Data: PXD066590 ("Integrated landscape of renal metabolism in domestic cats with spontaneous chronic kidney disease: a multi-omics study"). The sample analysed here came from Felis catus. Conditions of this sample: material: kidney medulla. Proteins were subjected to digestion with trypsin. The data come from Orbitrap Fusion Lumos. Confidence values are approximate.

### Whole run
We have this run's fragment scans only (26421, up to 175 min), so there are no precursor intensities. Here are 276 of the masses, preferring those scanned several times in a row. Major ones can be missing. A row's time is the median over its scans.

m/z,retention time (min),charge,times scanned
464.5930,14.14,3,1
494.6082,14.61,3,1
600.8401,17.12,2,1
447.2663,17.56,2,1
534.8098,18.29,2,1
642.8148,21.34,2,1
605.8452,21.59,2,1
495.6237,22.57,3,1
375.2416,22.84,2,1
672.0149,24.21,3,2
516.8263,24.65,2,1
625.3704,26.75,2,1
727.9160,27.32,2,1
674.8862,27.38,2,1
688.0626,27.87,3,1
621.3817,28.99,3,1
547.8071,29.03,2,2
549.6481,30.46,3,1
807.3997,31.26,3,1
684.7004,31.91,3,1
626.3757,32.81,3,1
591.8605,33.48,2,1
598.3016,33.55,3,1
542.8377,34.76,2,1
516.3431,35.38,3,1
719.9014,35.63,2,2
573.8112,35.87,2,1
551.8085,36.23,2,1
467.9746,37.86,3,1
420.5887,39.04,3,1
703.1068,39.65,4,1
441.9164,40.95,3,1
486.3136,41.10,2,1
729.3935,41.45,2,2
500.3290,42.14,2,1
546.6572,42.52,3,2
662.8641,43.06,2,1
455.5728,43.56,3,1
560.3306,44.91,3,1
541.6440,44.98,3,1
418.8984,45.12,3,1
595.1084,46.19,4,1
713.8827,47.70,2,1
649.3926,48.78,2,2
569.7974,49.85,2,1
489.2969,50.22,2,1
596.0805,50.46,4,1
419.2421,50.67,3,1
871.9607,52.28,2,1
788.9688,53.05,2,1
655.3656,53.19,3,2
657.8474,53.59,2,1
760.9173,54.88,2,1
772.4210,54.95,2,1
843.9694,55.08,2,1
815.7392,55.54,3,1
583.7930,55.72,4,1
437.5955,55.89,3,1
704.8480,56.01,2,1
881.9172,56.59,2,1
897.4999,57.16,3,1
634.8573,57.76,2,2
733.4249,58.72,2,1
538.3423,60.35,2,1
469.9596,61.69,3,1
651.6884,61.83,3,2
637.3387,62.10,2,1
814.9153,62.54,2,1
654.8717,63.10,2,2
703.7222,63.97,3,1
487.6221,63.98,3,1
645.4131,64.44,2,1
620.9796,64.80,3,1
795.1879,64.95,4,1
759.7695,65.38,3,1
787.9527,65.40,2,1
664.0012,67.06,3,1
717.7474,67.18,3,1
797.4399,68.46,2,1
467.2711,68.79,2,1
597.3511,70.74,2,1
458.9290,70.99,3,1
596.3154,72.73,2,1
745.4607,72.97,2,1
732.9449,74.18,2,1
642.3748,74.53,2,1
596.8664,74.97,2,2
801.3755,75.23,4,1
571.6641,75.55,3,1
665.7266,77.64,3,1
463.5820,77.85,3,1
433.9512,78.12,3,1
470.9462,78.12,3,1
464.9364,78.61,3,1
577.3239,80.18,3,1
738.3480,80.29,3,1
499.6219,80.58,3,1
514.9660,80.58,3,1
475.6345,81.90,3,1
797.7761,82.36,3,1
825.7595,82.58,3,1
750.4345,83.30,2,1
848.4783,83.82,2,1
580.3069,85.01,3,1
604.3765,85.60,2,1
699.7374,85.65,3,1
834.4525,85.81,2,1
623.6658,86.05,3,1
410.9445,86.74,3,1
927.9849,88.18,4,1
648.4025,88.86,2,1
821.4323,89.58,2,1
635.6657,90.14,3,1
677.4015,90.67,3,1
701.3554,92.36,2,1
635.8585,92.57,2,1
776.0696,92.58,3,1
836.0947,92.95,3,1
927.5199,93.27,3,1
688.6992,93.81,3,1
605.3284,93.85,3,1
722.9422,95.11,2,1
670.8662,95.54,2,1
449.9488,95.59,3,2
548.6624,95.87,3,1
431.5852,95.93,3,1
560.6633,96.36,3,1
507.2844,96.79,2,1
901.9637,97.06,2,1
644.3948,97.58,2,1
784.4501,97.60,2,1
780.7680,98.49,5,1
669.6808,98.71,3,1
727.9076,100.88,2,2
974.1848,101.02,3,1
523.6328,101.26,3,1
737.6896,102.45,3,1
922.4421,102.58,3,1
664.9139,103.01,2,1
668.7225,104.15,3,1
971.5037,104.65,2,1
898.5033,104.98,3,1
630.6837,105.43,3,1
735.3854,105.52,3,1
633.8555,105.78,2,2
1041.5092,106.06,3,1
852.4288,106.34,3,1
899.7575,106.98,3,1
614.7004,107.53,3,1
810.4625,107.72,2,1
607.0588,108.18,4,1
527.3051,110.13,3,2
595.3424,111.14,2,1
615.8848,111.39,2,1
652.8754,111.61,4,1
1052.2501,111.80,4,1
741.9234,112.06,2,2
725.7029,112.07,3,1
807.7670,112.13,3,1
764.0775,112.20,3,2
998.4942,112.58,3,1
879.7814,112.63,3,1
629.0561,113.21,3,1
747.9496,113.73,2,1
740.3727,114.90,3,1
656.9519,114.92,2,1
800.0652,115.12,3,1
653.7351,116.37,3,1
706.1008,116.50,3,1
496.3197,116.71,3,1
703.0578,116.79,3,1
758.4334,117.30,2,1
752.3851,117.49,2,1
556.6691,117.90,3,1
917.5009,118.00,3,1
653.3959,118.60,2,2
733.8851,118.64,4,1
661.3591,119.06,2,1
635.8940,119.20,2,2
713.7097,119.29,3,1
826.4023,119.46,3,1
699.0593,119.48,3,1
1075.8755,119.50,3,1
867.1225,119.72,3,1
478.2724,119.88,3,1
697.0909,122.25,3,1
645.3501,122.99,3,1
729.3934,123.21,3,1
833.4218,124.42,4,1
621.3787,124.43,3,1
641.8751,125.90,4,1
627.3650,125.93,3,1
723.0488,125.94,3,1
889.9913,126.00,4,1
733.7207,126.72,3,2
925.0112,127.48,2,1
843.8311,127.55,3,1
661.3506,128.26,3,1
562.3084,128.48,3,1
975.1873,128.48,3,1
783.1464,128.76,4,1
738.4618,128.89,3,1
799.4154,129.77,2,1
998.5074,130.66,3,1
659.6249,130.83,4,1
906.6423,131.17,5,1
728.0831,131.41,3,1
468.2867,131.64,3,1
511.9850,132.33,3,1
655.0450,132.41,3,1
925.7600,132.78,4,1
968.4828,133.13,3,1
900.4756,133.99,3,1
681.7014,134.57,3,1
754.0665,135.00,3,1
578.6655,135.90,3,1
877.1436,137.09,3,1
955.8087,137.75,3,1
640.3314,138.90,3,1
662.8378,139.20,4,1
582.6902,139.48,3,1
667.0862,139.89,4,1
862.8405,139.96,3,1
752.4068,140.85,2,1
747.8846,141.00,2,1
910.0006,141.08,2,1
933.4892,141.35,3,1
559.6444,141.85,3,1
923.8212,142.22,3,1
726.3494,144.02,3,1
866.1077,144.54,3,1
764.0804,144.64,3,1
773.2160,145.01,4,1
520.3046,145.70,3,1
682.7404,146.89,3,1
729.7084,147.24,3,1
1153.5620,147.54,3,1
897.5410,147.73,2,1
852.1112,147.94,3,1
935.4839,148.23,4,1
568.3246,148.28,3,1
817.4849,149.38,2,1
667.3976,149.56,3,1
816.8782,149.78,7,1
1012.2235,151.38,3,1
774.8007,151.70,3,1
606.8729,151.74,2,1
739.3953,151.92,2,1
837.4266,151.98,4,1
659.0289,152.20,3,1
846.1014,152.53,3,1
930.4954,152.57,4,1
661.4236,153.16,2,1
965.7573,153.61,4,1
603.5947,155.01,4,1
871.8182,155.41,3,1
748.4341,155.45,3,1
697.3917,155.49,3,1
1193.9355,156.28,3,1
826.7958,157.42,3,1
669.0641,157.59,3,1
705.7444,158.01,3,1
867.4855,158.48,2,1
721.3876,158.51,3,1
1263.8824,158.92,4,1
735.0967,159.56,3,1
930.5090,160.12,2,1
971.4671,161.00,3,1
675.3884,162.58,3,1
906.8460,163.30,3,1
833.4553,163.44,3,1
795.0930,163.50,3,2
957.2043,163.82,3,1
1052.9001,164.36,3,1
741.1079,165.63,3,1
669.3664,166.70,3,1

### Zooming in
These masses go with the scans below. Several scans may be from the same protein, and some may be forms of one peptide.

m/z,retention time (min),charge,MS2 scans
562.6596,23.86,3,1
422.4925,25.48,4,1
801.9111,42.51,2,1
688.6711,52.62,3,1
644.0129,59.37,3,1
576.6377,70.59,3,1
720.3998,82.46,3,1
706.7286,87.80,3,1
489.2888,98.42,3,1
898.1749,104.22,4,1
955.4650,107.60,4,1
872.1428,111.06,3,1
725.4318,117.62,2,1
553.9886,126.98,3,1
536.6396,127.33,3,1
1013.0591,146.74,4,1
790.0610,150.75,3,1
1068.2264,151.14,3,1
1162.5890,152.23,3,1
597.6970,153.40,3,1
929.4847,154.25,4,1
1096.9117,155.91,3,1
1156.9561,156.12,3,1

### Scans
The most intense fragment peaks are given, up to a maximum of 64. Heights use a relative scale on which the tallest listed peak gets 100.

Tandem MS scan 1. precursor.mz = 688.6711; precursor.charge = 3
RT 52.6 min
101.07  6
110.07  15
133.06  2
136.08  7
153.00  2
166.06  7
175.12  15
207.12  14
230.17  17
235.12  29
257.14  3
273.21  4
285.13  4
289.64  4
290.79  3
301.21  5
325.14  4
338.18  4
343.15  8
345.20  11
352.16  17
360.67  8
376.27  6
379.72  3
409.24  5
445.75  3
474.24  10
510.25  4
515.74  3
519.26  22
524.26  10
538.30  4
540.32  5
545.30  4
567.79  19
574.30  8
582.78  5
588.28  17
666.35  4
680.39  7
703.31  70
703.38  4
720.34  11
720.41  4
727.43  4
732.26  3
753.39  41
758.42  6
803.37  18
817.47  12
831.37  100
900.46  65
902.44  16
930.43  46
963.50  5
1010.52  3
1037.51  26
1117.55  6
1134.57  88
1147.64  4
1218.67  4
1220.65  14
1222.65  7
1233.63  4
Possible sequences:
  [+229.1629]-DENDQVPHFSQSIYR - 0.99
Protein: Cadherin domain-containing protein (CDH16, A0ABI7W4K3)
What each peak is:
  101.07 immonium Q
  110.07 immonium H
  136.08 immonium Y
  175.12 y1
  207.12 int(PH-CO)
  230.17 intact tag
  235.12 int(PH)
  257.14 int(HF-CO)
  285.13 int(HF)
  338.18 y2
  345.20 b1
  474.24 b2
  510.25 y8-H2O 2+
  519.26 y8 2+
  538.30 y4
  567.79 y9 2+
  582.78 b8 2+
  588.28 b3
  666.35 y5
  703.31 b4
  753.39 y6
  803.37 a5
  831.37 b5
  900.46 y7
  902.44 a6
  930.43 b6
  1037.51 y8
  1117.55 y9-NH3
  1134.57 y9
  1233.63 y10

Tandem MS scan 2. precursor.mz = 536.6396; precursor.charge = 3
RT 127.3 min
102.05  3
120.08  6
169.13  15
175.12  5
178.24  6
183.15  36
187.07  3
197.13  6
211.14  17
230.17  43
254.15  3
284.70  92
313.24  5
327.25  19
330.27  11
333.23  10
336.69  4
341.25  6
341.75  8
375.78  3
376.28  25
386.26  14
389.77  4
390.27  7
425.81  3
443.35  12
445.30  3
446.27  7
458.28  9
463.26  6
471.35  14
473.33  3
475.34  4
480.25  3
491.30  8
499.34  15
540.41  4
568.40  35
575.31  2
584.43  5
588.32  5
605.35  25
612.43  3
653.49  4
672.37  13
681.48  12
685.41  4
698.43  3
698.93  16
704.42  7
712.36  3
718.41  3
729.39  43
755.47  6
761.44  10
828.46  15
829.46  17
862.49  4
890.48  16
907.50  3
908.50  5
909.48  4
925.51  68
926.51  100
Possible sequences:
  [+229.1629]-IDFVGELNDK[+229.1629] - 0.90
Protein: Aminopeptidase (NPEPPS, A0ABI7XWW4)
What each peak is:
  102.05 immonium E
  120.08 immonium F
  230.17 intact tag
  376.28 y1
  458.28 b2
  491.30 y2
  588.32 y3-NH3
  605.35 b3
  704.42 b4
  761.44 b5
  829.46 y5-H2O
  862.49 a6
  890.48 b6

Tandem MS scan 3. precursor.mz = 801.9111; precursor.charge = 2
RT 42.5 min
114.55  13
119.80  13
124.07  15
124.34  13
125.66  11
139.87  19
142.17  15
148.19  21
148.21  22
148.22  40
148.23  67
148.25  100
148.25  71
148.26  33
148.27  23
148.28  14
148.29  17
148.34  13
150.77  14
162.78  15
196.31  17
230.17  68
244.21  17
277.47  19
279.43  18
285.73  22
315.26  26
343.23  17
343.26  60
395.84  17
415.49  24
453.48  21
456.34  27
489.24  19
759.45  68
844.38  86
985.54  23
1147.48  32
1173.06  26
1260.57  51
Possible sequences:
  [+229.1629]-LLSSEPEEGAEGR - 0.90
Protein: Cadherin domain-containing protein (CDH16, A0ABI7W4K3)
What each peak is:
  230.17 intact tag
  315.26 a1
  343.26 b1
  456.34 b2
  489.24 y5
  759.45 b5
  844.38 y8
  985.54 b7
  1147.48 y11
  1260.57 y12

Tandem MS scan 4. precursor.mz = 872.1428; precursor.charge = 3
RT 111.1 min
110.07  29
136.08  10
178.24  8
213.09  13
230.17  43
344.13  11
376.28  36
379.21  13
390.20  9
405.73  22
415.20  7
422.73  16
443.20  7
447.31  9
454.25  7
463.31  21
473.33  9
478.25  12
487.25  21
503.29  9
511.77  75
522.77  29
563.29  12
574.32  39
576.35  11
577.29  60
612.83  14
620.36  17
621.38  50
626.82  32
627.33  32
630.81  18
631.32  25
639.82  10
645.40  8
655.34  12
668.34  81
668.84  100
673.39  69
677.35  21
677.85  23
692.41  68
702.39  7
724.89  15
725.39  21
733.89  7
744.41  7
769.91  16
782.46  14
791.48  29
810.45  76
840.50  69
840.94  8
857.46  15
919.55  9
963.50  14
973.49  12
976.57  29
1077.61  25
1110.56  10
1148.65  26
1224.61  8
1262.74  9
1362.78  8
Possible sequences:
  [+229.1629]-C[+57.0215]LAVHPDMVTIATGQVAGTSK[+229.1629] - 0.99
Protein: EMAP like 2 (EML2, A0ABI8AKQ9)
What each peak is:
  110.07 immonium H
  213.09 int(PD)
  230.17 intact tag
  344.13 int(PDM)
  376.28 y1
  390.20 b1
  405.73 b5 2+
  443.20 int(PDMV)
  454.25 b6 2+
  463.31 y2
  503.29 b2
  511.77 b7 2+
  574.32 b3
  577.29 b8 2+
  621.38 y4
  626.82 b9 2+
  627.33 b9 2+ M+1
  645.40 a4
  668.34 b10-H2O 2+
  668.84 b10-H2O 2+ M+1
  673.39 b4
  677.35 b10 2+
  677.85 b10 2+ M+1
  692.41 y5
  724.89 b11-H2O 2+
  725.39 b11-H2O 2+ M+1
  733.89 b11 2+
  782.46 a5
  791.48 y6
  810.45 b5
  919.55 y7
  976.57 y8
  1077.61 y9
  1148.65 y10
  1362.78 y12

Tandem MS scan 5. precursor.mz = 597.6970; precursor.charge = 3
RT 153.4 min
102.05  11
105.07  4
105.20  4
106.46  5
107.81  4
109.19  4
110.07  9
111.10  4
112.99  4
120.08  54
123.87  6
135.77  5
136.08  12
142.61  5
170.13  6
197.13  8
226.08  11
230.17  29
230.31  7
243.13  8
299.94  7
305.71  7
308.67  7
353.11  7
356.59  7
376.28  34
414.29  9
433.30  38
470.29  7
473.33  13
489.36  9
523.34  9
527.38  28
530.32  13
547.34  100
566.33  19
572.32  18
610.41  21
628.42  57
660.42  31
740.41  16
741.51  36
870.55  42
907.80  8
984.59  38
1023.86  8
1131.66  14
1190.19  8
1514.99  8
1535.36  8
Possible sequences:
  [+229.1629]-ALLTLENFINGK[+229.1629] - 0.99
Protein: Aldehyde dehydrogenase domain-containing protein (ALDH8A1, A0ABI7X8L8)
What each peak is:
  102.05 immonium E
  120.08 immonium F
  230.17 intact tag
  243.13 int(LE)
  376.28 y1
  414.29 b2
  433.30 y2
  527.38 b3
  530.32 y3-NH3
  547.34 y3
  610.41 b4-H2O
  628.42 b4
  660.42 y4
  741.51 b5
  870.55 b6
  984.59 b7
  1131.66 b8

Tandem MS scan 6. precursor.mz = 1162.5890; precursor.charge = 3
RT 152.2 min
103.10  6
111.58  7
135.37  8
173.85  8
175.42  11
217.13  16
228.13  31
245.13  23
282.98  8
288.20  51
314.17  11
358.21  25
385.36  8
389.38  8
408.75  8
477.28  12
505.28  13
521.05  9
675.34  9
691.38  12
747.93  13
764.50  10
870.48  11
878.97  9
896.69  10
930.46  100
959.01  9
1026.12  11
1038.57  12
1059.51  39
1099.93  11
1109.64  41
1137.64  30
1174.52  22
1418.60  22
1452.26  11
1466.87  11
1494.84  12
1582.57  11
Possible sequences:
  VQLSQGTRPGIPFLFLEALDEDEPGTANSDLR - 0.90
Protein: Cadherin domain-containing protein (CDH16, A0ABI7W4K3)
What each peak is:
  217.13 int(PF-CO)
  228.13 b2
  245.13 int(PF)
  288.20 y2
  314.17 int(LEA)
  358.21 int(IPF)
  505.28 int(PFLF)
  675.34 y6
  691.38 b13 2+
  747.93 b14 2+
  870.48 b8
  930.46 y9
  1059.51 y10
  1109.64 a11
  1137.64 b11
  1174.52 y11
  1418.60 y13
  1494.84 b14

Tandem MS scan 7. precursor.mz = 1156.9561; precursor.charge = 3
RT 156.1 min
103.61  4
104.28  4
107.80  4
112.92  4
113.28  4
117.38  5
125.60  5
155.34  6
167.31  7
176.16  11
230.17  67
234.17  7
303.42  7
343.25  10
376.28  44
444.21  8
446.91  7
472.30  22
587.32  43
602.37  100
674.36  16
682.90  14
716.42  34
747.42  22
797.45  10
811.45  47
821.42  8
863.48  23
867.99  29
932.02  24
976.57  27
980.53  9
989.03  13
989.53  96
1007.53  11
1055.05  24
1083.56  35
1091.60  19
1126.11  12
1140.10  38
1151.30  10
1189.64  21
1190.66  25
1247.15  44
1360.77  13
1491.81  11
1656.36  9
Possible sequences:
  [+229.1629]-IEDSFSVK[+229.1629]EQLQDMGLVDLFNPEK[+229.1629] - 0.99
Protein: Serpin family C member 1 (SERPINC1, A0ABI7WBH0)
What each peak is:
  230.17 intact tag
  343.25 b1
  376.28 y1
  472.30 b2
  587.32 b3
  602.37 y3
  674.36 b4
  682.90 b8 2+
  716.42 y4
  747.42 b9 2+
  811.45 b10 2+
  821.42 b5
  863.48 y5
  867.99 b11 2+
  932.02 b12 2+
  976.57 y6
  980.53 b13-H2O 2+
  989.53 b13 2+
  1007.53 b7
  1055.05 b14 2+
  1083.56 b15 2+
  1091.60 y7
  1140.10 b16 2+
  1189.64 b17 2+
  1190.66 y8
  1247.15 b18 2+
  1360.77 y10
  1491.81 y11

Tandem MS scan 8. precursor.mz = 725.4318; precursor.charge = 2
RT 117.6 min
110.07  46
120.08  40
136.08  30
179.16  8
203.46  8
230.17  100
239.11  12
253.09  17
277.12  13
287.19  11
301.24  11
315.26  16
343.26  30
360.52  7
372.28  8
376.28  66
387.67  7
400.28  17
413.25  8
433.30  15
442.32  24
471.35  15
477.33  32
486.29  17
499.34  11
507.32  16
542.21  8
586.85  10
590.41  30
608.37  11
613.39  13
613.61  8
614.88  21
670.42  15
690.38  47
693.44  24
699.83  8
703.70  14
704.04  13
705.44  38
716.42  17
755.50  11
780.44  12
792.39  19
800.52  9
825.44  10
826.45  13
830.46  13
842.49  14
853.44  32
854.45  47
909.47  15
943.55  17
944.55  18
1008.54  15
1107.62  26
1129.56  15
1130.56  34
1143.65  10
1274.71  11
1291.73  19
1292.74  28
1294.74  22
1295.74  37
Possible sequences:
  [+229.1629]-LVVEC[+57.0215]IMK[+229.1629] - 0.99
Protein: Cytosolic fatty-acid binding proteins domain-containing protein (FABP4, A0ABI7W7X0)
What each peak is:
  230.17 intact tag
  315.26 a1
  343.26 b1
  376.28 y1
  442.32 b2
  507.32 y2
  716.42 prec-H2O 2+
  780.44 y4
  830.46 b5
  909.47 y5
  943.55 b6
  944.55 b6 M+1
  1008.54 y6
  1107.62 y7

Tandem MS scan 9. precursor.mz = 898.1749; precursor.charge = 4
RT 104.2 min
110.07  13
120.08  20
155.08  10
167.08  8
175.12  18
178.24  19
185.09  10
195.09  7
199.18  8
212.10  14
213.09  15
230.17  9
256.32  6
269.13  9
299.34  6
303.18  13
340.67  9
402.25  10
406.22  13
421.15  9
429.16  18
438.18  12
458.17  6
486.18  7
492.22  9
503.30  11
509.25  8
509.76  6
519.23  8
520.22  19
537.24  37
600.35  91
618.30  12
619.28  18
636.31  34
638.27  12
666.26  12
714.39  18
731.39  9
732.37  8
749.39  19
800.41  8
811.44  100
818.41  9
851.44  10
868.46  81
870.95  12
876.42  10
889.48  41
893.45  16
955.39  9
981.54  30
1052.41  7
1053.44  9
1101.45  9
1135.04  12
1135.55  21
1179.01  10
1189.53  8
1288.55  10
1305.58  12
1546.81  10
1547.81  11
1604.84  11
Possible sequences:
  QDHGVVISGPSEDPDMAGGHGPYSFALGPNPTVQR - 0.99
Protein: Cadherin domain-containing protein (CDH16, A0ABI7W4K3)
What each peak is:
  110.07 immonium H
  120.08 immonium F
  155.08 int(GP)
  167.08 int(PS-H2O)
  175.12 y1
  185.09 int(PS)
  195.09 int(HG)
  212.10 int(PN)
  213.09 int(DP)
  269.13 b5 2+
  303.18 y2
  402.25 y3
  406.22 y7 2+
  421.15 b4-NH3
  429.16 int(PSED)
  438.18 b4
  503.30 y4
  509.25 a5
  519.23 b5-H2O
  520.22 b5-NH3
  537.24 b5
  600.35 y5
  618.30 b6-H2O
  619.28 b6-NH3
  636.31 b6
  714.39 y6
  731.39 b7-H2O
  732.37 b7-NH3
  749.39 b7
  811.44 y7
  818.41 b8-H2O
  851.44 y8-NH3
  868.46 y8
  870.95 y16 2+
  876.42 b9-NH3
  893.45 b9
  981.54 y9
  1135.04 y22 2+
  1135.55 y22 2+ M+1
  1546.81 y14
  1547.81 y14 M+1

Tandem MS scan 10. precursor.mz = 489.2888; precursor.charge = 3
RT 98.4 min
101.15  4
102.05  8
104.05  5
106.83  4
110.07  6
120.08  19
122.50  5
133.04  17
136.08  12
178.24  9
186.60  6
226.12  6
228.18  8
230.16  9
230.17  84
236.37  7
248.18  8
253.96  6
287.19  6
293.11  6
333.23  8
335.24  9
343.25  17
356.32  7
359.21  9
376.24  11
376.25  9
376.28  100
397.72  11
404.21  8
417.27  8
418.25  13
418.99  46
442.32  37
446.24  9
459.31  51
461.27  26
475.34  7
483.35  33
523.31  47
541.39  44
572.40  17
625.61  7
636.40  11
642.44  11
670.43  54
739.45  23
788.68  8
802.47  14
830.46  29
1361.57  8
Relative to scan 8, this peptide measures about 16.00 Da heavier. Shared peaks include that scan's b1, b2, b5 and y1. Moved by the same mass: that scan's y2 to 523.31.
Possible sequences:
  [+229.1629]-LVVEC[+57.0215]IM[+15.9949]K[+229.1629] - 0.99
Protein: Cytosolic fatty-acid binding proteins domain-containing protein (FABP4, A0ABI7W7X0)
What each peak is:
  102.05 immonium E
  104.05 immonium M
  133.04 immonium C(cam)
  230.17 intact tag
  343.25 b1
  376.28 y1
  442.32 b2
  459.31 y2-CH4SO
  523.31 y2
  541.39 b3
  572.40 y3-CH4SO
  636.40 y3
  642.44 a4
  670.43 b4
  802.47 a5
  830.46 b5

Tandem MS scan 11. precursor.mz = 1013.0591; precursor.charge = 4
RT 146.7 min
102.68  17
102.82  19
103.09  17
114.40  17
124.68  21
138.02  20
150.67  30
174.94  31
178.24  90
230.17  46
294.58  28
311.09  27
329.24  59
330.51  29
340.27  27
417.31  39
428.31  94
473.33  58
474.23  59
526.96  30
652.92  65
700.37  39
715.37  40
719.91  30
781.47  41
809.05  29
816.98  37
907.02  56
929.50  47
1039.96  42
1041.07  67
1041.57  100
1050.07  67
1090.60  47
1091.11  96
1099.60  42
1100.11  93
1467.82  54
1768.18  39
Possible sequences:
  [+229.1629]-VVPPPK[+229.1629]LDQESYEASVPVSTPAGSLLLTIQPSDR - 0.90
Protein: Cadherin domain-containing protein (CDH16, A0ABI7W4K3)
What each peak is:
  230.17 intact tag
  329.24 b1
  428.31 b2
  474.23 y4
  652.92 b8 2+
  715.37 y6
  781.47 b10 2+
  929.50 y8
  1041.07 b15-H2O 2+
  1041.57 b15-H2O 2+ M+1
  1050.07 b15 2+
  1090.60 b16-H2O 2+
  1091.11 b16-H2O 2+ M+1
  1099.60 b16 2+
  1100.11 b16 2+ M+1
  1467.82 y14

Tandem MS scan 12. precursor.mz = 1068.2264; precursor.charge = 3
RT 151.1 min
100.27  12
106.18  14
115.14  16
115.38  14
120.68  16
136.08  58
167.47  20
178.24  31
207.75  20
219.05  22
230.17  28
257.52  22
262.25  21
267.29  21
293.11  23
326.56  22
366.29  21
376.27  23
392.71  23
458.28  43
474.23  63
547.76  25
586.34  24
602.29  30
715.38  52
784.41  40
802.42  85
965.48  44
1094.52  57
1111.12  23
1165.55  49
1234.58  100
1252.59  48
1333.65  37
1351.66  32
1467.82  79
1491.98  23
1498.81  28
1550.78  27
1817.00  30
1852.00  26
Possible sequences:
  [+229.1629]-LDQESYEASVPVSTPAGSLLLTIQPSDR - 0.90
Protein: Cadherin domain-containing protein (CDH16, A0ABI7W4K3)
What each peak is:
  136.08 immonium Y
  230.17 intact tag
  293.11 int(YE)
  458.28 b2
  474.23 y4
  586.34 b3
  602.29 y5
  715.38 b4
  784.41 b5-H2O
  802.42 b5
  965.48 b6
  1094.52 b7
  1165.55 b8
  1234.58 b9-H2O
  1252.59 b9
  1333.65 b10-H2O
  1351.66 b10
  1467.82 y14
  1852.00 y18

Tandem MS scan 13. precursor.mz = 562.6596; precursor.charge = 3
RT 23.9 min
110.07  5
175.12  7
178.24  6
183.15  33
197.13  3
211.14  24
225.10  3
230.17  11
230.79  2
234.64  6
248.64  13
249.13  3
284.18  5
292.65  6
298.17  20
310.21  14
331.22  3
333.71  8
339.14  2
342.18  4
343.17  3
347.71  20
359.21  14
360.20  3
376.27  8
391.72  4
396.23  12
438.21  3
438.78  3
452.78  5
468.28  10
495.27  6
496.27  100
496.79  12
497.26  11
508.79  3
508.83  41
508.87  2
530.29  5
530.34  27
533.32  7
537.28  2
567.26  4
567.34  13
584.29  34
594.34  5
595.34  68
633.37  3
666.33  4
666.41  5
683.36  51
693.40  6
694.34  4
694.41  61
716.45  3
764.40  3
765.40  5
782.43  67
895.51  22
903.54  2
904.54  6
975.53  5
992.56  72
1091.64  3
Possible sequences:
  [+229.1629]-EHVVPIVVSHNAR - 0.99
Protein: Cadherin domain-containing protein (CDH16, A0ABI7W4K3)
What each peak is:
  110.07 immonium H
  175.12 y1
  183.15 int(PI-CO)
  197.13 int(VP)
  211.14 int(PI)
  225.10 int(SH)
  230.17 intact tag
  248.64 b2 2+
  249.13 y4 2+
  292.65 y5 2+
  298.17 b3 2+
  310.21 int(VPI)
  331.22 a1
  339.14 int(SHN)
  342.18 y6 2+
  343.17 y3-NH3
  347.71 b4 2+
  359.21 b1
  360.20 y3
  391.72 y7 2+
  396.23 b5 2+
  438.21 int(VSHN)
  452.78 b6 2+
  468.28 a2
  496.27 b2
  496.79 y9 2+
  497.26 y4
  567.26 y5-NH3
  567.34 a3
  584.29 y5
  595.34 b3
  633.37 int(PIVVSH)
  666.33 y6-NH3
  666.41 a4
  683.36 y6
  694.41 b4
  765.40 y7-NH3
  782.43 y7
  895.51 y8
  904.54 b6
  975.53 y9-NH3
  992.56 y9
  1091.64 y10

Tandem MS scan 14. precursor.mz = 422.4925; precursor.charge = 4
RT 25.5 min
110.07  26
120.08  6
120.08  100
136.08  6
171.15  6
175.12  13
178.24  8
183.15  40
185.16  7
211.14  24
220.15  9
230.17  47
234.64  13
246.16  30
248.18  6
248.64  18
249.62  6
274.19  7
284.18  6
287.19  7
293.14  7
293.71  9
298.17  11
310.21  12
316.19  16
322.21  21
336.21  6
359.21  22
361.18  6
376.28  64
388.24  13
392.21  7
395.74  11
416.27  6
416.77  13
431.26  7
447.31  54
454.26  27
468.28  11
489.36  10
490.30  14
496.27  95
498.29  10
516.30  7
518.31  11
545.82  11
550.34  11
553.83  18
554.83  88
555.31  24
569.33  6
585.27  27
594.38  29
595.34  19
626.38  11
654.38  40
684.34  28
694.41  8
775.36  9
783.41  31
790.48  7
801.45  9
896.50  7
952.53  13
Relative to scan 13, this peptide measures about 0.98 Da heavier. The peaks in common include that scan's b1, b2, b2 2+, b3, b3 2+, b4 and y1. Moved by the same mass, divided by the ion's charge: scan 13's y3 to 361.18, y4 2+ to 249.62, y5 to 585.27, y5 2+ to 293.14, y6 to 684.34.
Possible sequences:
  [+229.1629]-EHVVPIVVSHN[+0.9840]AR - 0.99
Protein: Cadherin domain-containing protein (CDH16, A0ABI7W4K3)
What each peak is:
  110.07 immonium H
  175.12 y1
  230.17 intact tag
  246.16 y2
  248.64 b2 2+
  249.62 y4 2+
  293.14 y5 2+
  298.17 b3 2+
  310.21 int(VPI)
  336.21 int(HVV)
  359.21 b1
  361.18 y3
  392.21 y7 2+
  468.28 a2
  496.27 b2
  585.27 y5
  595.34 b3
  684.34 y6
  694.41 b4
  783.41 y7
  896.50 y8

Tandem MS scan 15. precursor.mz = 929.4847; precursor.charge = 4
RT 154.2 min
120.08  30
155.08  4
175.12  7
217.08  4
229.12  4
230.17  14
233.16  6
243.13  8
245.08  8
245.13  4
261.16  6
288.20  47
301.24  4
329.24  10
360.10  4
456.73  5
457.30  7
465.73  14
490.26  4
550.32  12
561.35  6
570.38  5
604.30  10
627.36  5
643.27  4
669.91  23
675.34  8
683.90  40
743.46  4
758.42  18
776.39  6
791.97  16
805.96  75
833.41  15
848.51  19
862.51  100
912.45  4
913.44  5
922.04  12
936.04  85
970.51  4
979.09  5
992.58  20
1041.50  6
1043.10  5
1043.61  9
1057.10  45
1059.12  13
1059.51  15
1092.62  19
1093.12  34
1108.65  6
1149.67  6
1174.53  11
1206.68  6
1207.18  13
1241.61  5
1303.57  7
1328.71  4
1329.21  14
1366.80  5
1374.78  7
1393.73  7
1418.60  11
Relative to scan 6, this peptide measures about 229.16 Da heavier. Recurring here: scan 6's y2, y6, y10, y11 and y13. Moved by the same mass, divided by the ion's charge: that scan's b2 to 457.30, b11 to 1366.80, b13 2+ to 805.96, b14 2+ to 862.51.
Possible sequences:
  [+229.1629]-VQLSQGTRPGIPFLFLEALDEDEPGTANSDLR - 0.99
Protein: Cadherin domain-containing protein (CDH16, A0ABI7W4K3)
What each peak is:
  120.08 immonium F
  155.08 int(PG)
  175.12 y1
  217.08 int(DE-CO)
  229.12 int(LD)
  230.17 intact tag
  233.16 int(FL-CO)
  243.13 int(LE)
  245.08 int(DE)
  245.13 int(PF)
  261.16 int(FL)
  288.20 y2
  301.24 a1
  329.24 b1
  360.10 int(DED)
  456.73 y9-H2O 2+
  457.30 b2
  465.73 y9 2+
  490.26 y4
  550.32 b8 2+
  570.38 b3
  604.30 y5
  627.36 b10 2+
  675.34 y6
  683.90 b11 2+
  776.39 y7
  805.96 b13 2+
  833.41 y8
  862.51 b14 2+
  912.45 y9-H2O
  913.44 y9-NH3
  936.04 b15 2+
  992.58 b16 2+
  1041.50 y10-H2O
  1057.10 b17 2+
  1059.51 y10
  1092.62 b18 2+
  1093.12 b18 2+ M+1
  1174.53 y11
  1206.68 b20 2+
  1207.18 b20 2+ M+1
  1303.57 y12
  1328.71 b22 2+
  1366.80 b11
  1418.60 y13
Apparently also in the isolation window: [+229.1629]-ELASQPDVDGFLVGGASLK[+229.1629]PEFVDIINAK[+229.1629], 4+, precursor 930.02. Ions: y3 561.35, b5 758.42, b7 970.51, b10 1241.61, y10 1374.78

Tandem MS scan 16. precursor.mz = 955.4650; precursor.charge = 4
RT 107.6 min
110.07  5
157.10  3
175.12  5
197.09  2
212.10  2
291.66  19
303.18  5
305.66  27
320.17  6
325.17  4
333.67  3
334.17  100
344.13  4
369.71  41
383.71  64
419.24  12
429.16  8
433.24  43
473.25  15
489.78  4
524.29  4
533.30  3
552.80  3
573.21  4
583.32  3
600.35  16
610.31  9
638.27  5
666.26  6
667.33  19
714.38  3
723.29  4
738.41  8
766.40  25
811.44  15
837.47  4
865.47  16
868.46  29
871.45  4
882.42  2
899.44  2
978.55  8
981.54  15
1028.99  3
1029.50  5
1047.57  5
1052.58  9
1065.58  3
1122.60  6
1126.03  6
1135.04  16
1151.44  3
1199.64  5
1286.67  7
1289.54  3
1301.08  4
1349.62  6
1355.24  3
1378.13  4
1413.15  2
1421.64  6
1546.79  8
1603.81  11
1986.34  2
Against scan 9, this peptide measures about 229.16 Da heavier. Shared peaks include scan 9's y2, y5, y6, y7, y8, y9, y14 and y22 2+. Shifted by that mass, divided by the ion's charge: scan 9's b4 to 667.33, b5 to 766.40, b5 2+ to 383.71, b6 to 865.47, b7 to 978.55.
Possible sequences:
  [+229.1629]-QDHGVVISGPSEDPDMAGGHGPYSFALGPNPTVQR - 0.99
Protein: Cadherin domain-containing protein (CDH16, A0ABI7W4K3)
What each peak is:
  110.07 immonium H
  157.10 int(GV)
  175.12 y1
  212.10 int(PN)
  303.18 y2
  305.66 b3 2+
  325.17 b4-H2O 2+
  334.17 b4 2+
  344.13 int(PDM)
  383.71 b5 2+
  429.16 int(PSED)
  433.24 b6 2+
  473.25 b2
  489.78 b7 2+
  524.29 b8-H2O 2+
  533.30 b8 2+
  552.80 b9-H2O 2+
  583.32 y5-NH3
  600.35 y5
  610.31 b3
  667.33 b4
  714.38 y6
  738.41 a5
  766.40 b5
  811.44 y7
  837.47 a6
  865.47 b6
  868.46 y8
  899.44 y17 2+
  978.55 b7
  981.54 y9
  1028.99 y20 2+
  1029.50 y20 2+ M+1
  1047.57 b8-H2O
  1052.58 y10
  1065.58 b8
  1122.60 b9
  1126.03 y22-H2O 2+
  1135.04 y22 2+
  1199.64 y11
  1286.67 y12
  1546.79 y14
  1603.81 y15

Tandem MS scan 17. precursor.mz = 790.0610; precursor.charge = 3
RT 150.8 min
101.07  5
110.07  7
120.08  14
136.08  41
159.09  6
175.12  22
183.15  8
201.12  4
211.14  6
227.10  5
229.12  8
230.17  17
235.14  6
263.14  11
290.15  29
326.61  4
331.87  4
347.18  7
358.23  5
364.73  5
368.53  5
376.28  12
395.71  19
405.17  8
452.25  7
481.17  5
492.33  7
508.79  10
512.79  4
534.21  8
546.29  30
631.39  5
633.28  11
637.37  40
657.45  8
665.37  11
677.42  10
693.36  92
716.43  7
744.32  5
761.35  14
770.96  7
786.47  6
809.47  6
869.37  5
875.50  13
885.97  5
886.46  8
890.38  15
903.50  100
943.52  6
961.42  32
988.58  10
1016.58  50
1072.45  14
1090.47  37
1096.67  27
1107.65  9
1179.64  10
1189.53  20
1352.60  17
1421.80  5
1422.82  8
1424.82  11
Possible sequences:
  [+229.1629]-QMGFPLIYVEAEQVEDDR - 0.99
Protein: Aminopeptidase (NPEPPS, A0ABI7XWW4)
What each peak is:
  101.07 immonium Q
  120.08 immonium F
  136.08 immonium Y
  175.12 y1
  183.15 int(PL-CO)
  201.12 int(VE-CO)
  211.14 int(PL)
  229.12 int(VE)
  230.17 intact tag
  235.14 int(YV-CO)
  263.14 int(YV)
  290.15 y2
  358.23 b1
  405.17 y3
  534.21 y4
  546.29 b3
  633.28 y5
  665.37 a4
  693.36 b4
  744.32 y6-NH3
  761.35 y6
  875.50 a6
  890.38 y7
  903.50 b6
  961.42 y8
  988.58 a7
  1016.58 b7
  1072.45 y9-H2O
  1090.47 y9
  1179.64 b8
  1189.53 y10
  1352.60 y11

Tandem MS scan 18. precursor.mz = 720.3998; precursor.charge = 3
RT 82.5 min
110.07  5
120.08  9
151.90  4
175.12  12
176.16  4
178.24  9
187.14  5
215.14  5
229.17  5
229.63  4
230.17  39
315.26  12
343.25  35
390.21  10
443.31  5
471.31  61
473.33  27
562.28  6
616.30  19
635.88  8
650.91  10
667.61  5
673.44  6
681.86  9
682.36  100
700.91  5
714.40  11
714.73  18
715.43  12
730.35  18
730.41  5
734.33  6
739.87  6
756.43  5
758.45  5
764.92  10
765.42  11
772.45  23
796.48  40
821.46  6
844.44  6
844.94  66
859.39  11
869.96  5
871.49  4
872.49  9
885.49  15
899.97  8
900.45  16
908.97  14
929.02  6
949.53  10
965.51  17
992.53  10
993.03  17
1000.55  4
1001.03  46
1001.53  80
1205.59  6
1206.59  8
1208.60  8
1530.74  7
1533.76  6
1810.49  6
Possible sequences:
  [+229.1629]-LQPLDFK[+229.1629]ENPEQSR - 0.99
Protein: Serpin family C member 1 (SERPINC1, A0ABI7WBH0)
What each peak is:
  120.08 immonium F
  175.12 y1
  230.17 intact tag
  315.26 a1
  343.25 b1
  390.21 y3
  443.31 a2
  471.31 b2
  616.30 y5
  650.91 b7 2+
  682.36 y9 2+
  714.40 prec-H2O 3+
  714.73 prec-NH3 3+
  715.43 b8 2+
  730.35 y6
  739.87 y10 2+
  772.45 b9 2+
  796.48 b5
  844.94 y12 2+
  859.39 y7
  885.49 b11 2+
  899.97 y13-H2O 2+
  900.45 y13-NH3 2+
  908.97 y13 2+
  949.53 b12 2+

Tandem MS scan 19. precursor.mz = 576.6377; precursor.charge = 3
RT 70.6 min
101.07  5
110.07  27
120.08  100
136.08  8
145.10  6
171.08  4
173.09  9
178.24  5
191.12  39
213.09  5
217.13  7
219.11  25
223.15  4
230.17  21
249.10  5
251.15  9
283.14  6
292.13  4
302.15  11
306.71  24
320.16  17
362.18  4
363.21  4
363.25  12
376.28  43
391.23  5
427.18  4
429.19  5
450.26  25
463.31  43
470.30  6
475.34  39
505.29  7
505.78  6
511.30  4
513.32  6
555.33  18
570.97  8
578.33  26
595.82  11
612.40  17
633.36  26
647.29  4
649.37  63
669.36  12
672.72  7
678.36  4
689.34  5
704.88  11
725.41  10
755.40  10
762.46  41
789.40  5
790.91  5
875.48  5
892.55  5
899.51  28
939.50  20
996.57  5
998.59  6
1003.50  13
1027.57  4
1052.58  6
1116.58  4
Possible sequences:
  FATAFYQHLADSK[+229.1629] - 0.99
Protein: Serpin family C member 1 (SERPINC1, A0ABI7WBH0)
What each peak is:
  101.07 immonium Q
  110.07 immonium H
  120.08 immonium F
  136.08 immonium Y
  145.10 int(AT-CO)
  173.09 int(AT)
  191.12 a2
  219.11 b2
  223.15 y2-H2O 2+
  230.17 intact tag
  251.15 int(HL)
  292.13 int(YQ)
  302.15 b3-H2O
  320.16 b3
  376.28 y1
  429.19 int(YQH)
  450.26 y6 2+
  463.31 y2
  505.29 y7-H2O 2+
  505.78 y7-NH3 2+
  578.33 y3
  595.82 y8 2+
  649.37 y4
  669.36 y9 2+
  704.88 y10 2+
  755.40 y11 2+
  762.46 y5
  790.91 y12 2+
  899.51 y6
  1027.57 y7

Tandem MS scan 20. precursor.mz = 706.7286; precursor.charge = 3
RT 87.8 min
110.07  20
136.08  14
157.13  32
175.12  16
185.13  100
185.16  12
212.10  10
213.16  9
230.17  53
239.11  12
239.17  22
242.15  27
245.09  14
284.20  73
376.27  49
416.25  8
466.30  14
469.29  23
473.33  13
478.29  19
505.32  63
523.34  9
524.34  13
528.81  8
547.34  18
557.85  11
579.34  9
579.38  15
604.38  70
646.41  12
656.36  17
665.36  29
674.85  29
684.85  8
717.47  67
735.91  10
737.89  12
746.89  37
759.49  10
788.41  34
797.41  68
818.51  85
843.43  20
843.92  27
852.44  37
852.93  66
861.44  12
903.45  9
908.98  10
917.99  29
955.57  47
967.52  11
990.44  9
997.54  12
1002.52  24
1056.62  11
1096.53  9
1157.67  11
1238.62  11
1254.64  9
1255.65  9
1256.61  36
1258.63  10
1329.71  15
Possible sequences:
  LAVLQTYGDTTHTLVEK[+229.1629] - 0.99
Protein: 4-hydroxyphenylpyruvate dioxygenase (HPD, A0ABI7Z1G3)
What each peak is:
  110.07 immonium H
  136.08 immonium Y
  157.13 a2
  185.13 b2
  185.16 int(VL-CO)
  213.16 int(VL)
  230.17 intact tag
  239.11 int(TH)
  242.15 int(LQ)
  284.20 b3
  376.27 y1
  469.29 y6-H2O 2+
  478.29 y6 2+
  505.32 y2
  528.81 y7 2+
  579.34 y8 2+
  604.38 y3
  656.36 y10-H2O 2+
  665.36 y10 2+
  717.47 y4
  737.89 y11-H2O 2+
  746.89 y11 2+
  788.41 y12-H2O 2+
  797.41 y12 2+
  818.51 y5
  852.44 y13-H2O 2+
  852.93 y13-NH3 2+
  861.44 y13 2+
  908.98 y14-H2O 2+
  917.99 y14 2+
  955.57 y6
  967.52 y15 2+
  1056.62 y7
  1157.67 y8
  1329.71 y10

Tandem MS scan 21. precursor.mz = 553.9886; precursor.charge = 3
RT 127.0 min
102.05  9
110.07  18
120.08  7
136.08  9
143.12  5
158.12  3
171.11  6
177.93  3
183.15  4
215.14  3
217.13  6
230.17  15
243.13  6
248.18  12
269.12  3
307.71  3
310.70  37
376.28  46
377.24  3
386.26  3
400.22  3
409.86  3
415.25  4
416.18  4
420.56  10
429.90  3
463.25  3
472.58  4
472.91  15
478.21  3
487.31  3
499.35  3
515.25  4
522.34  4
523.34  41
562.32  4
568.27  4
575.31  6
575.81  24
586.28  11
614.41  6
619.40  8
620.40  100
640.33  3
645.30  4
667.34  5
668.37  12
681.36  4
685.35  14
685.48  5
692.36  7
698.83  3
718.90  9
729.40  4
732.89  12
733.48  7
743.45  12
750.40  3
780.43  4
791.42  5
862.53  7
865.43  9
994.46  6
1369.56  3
Possible sequences:
  VAEGTQVLELPFK[+229.1629] - 0.99
Protein: Serpin family C member 1 (SERPINC1, A0ABI7WBH0)
What each peak is:
  102.05 immonium E
  120.08 immonium F
  143.12 a2
  171.11 b2
  215.14 int(LE-CO)
  230.17 intact tag
  243.13 int(LE)
  310.70 y3 2+
  376.28 y1
  416.18 int(EGTQ)
  523.34 y2
  568.27 b6-H2O
  586.28 b6
  620.40 y3
  667.34 b7-H2O
  685.35 b7
  733.48 y4
  780.43 b8-H2O
  862.53 y5

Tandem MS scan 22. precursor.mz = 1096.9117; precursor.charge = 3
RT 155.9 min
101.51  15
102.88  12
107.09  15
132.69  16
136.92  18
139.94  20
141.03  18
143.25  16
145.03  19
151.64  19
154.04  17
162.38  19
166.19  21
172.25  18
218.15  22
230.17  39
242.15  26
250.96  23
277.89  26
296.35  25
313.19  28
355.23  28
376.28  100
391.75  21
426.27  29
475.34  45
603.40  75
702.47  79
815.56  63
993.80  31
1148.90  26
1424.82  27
Possible sequences:
  LGALALSPEGSTSLDQDMEGPYQLLVQVK[+229.1629] - 0.90
Protein: Cadherin domain-containing protein (CDH16, A0ABI7W4K3)
What each peak is:
  230.17 intact tag
  242.15 b3
  313.19 int(GALA)
  355.23 b4
  376.28 y1
  426.27 b5
  475.34 y2
  603.40 y3
  702.47 y4
  815.56 y5

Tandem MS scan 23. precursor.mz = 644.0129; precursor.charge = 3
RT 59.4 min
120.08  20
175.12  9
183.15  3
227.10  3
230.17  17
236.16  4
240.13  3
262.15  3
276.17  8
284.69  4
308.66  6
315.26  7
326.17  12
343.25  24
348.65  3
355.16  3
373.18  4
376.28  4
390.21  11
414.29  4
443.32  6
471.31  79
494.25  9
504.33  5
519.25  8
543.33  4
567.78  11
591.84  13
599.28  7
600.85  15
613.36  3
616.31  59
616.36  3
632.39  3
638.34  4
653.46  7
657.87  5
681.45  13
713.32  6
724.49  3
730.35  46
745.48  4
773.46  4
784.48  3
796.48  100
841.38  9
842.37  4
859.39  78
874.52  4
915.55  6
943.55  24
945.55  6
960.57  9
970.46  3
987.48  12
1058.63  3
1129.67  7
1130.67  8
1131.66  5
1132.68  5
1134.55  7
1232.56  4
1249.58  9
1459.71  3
Compared with scan 18, the neutral mass is about 229.16 Da lighter. Recurring here: that scan's y1, y3, y5, y6 and y7. Moved by the same mass, divided by the ion's charge: scan 18's b8 2+ to 600.85, b9 2+ to 657.87.
Possible sequences:
  LQPLDFK[+229.1629]ENPEQSR - 0.99
Protein: Serpin family C member 1 (SERPINC1, A0ABI7WBH0)
What each peak is:
  120.08 immonium F
  175.12 y1
  230.17 intact tag
  262.15 y2
  308.66 y5 2+
  326.17 int(PLD)
  355.16 int(PEQ)
  373.18 y3-NH3
  390.21 y3
  519.25 y4
  591.84 b8-H2O 2+
  599.28 y5-NH3
  600.85 b8 2+
  616.31 y5
  638.34 prec-NH3 3+
  657.87 b9 2+
  713.32 y6-NH3
  730.35 y6
  841.38 y7-H2O
  842.37 y7-NH3
  859.39 y7

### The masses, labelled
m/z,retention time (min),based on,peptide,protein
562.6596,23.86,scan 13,[+229.1629]-EHVVPIVVSHNAR,CDH16
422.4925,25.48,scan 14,[+229.1629]-EHVVPIVVSHN[+0.9840]AR,CDH16
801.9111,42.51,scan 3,[+229.1629]-LLSSEPEEGAEGR,CDH16
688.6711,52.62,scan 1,[+229.1629]-DENDQVPHFSQSIYR,CDH16
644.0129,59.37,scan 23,LQPLDFK[+229.1629]ENPEQSR,SERPINC1
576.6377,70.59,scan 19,FATAFYQHLADSK[+229.1629],SERPINC1
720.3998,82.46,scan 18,[+229.1629]-LQPLDFK[+229.1629]ENPEQSR,SERPINC1
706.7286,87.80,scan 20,LAVLQTYGDTTHTLVEK[+229.1629],HPD
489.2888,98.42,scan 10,[+229.1629]-LVVEC[+57.0215]IM[+15.9949]K[+229.1629],FABP4
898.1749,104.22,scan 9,QDHGVVISGPSEDPDMAGGHGPYSFALGPNPTVQR,CDH16
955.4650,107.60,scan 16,[+229.1629]-QDHGVVISGPSEDPDMAGGHGPYSFALGPNPTVQR,CDH16
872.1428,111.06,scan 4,[+229.1629]-C[+57.0215]LAVHPDMVTIATGQVAGTSK[+229.1629],EML2
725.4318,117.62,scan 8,[+229.1629]-LVVEC[+57.0215]IMK[+229.1629],FABP4
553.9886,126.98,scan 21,VAEGTQVLELPFK[+229.1629],SERPINC1
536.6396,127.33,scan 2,[+229.1629]-IDFVGELNDK[+229.1629],NPEPPS
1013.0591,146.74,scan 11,[+229.1629]-VVPPPK[+229.1629]LDQESYEASVPVSTPAGSLLLTIQPSDR,CDH16
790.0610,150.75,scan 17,[+229.1629]-QMGFPLIYVEAEQVEDDR,NPEPPS
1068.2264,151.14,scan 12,[+229.1629]-LDQESYEASVPVSTPAGSLLLTIQPSDR,CDH16
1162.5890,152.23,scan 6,VQLSQGTRPGIPFLFLEALDEDEPGTANSDLR,CDH16
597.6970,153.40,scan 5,[+229.1629]-ALLTLENFINGK[+229.1629],ALDH8A1
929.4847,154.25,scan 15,[+229.1629]-VQLSQGTRPGIPFLFLEALDEDEPGTANSDLR,CDH16
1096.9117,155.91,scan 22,LGALALSPEGSTSLDQDMEGPYQLLVQVK[+229.1629],CDH16
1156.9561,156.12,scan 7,[+229.1629]-IEDSFSVK[+229.1629]EQLQDMGLVDLFNPEK[+229.1629],SERPINC1

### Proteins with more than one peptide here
- Scans 1, 3, 6, 9, 11, 12, 13, 14, 15, 16 and 22: 8 peptides of Cadherin domain-containing protein (CDH16, A0ABI7W4K3). These scans cover residues 118-164, 186-214, 377-389, 558-591, 680-714 and 739-751 of its 829 residues.
- Scans 2 and 17: 2 peptides of Aminopeptidase (NPEPPS, A0ABI7XWW4). These scans cover residues 146-155 and 500-517 of its 919 residues.
- Scans 7, 18, 19, 21 and 23: 4 peptides of Serpin family C member 1 (SERPINC1, A0ABI7WBH0). These scans cover residues 90-102, 202-215, 295-307 and 357-380 of its 449 residues.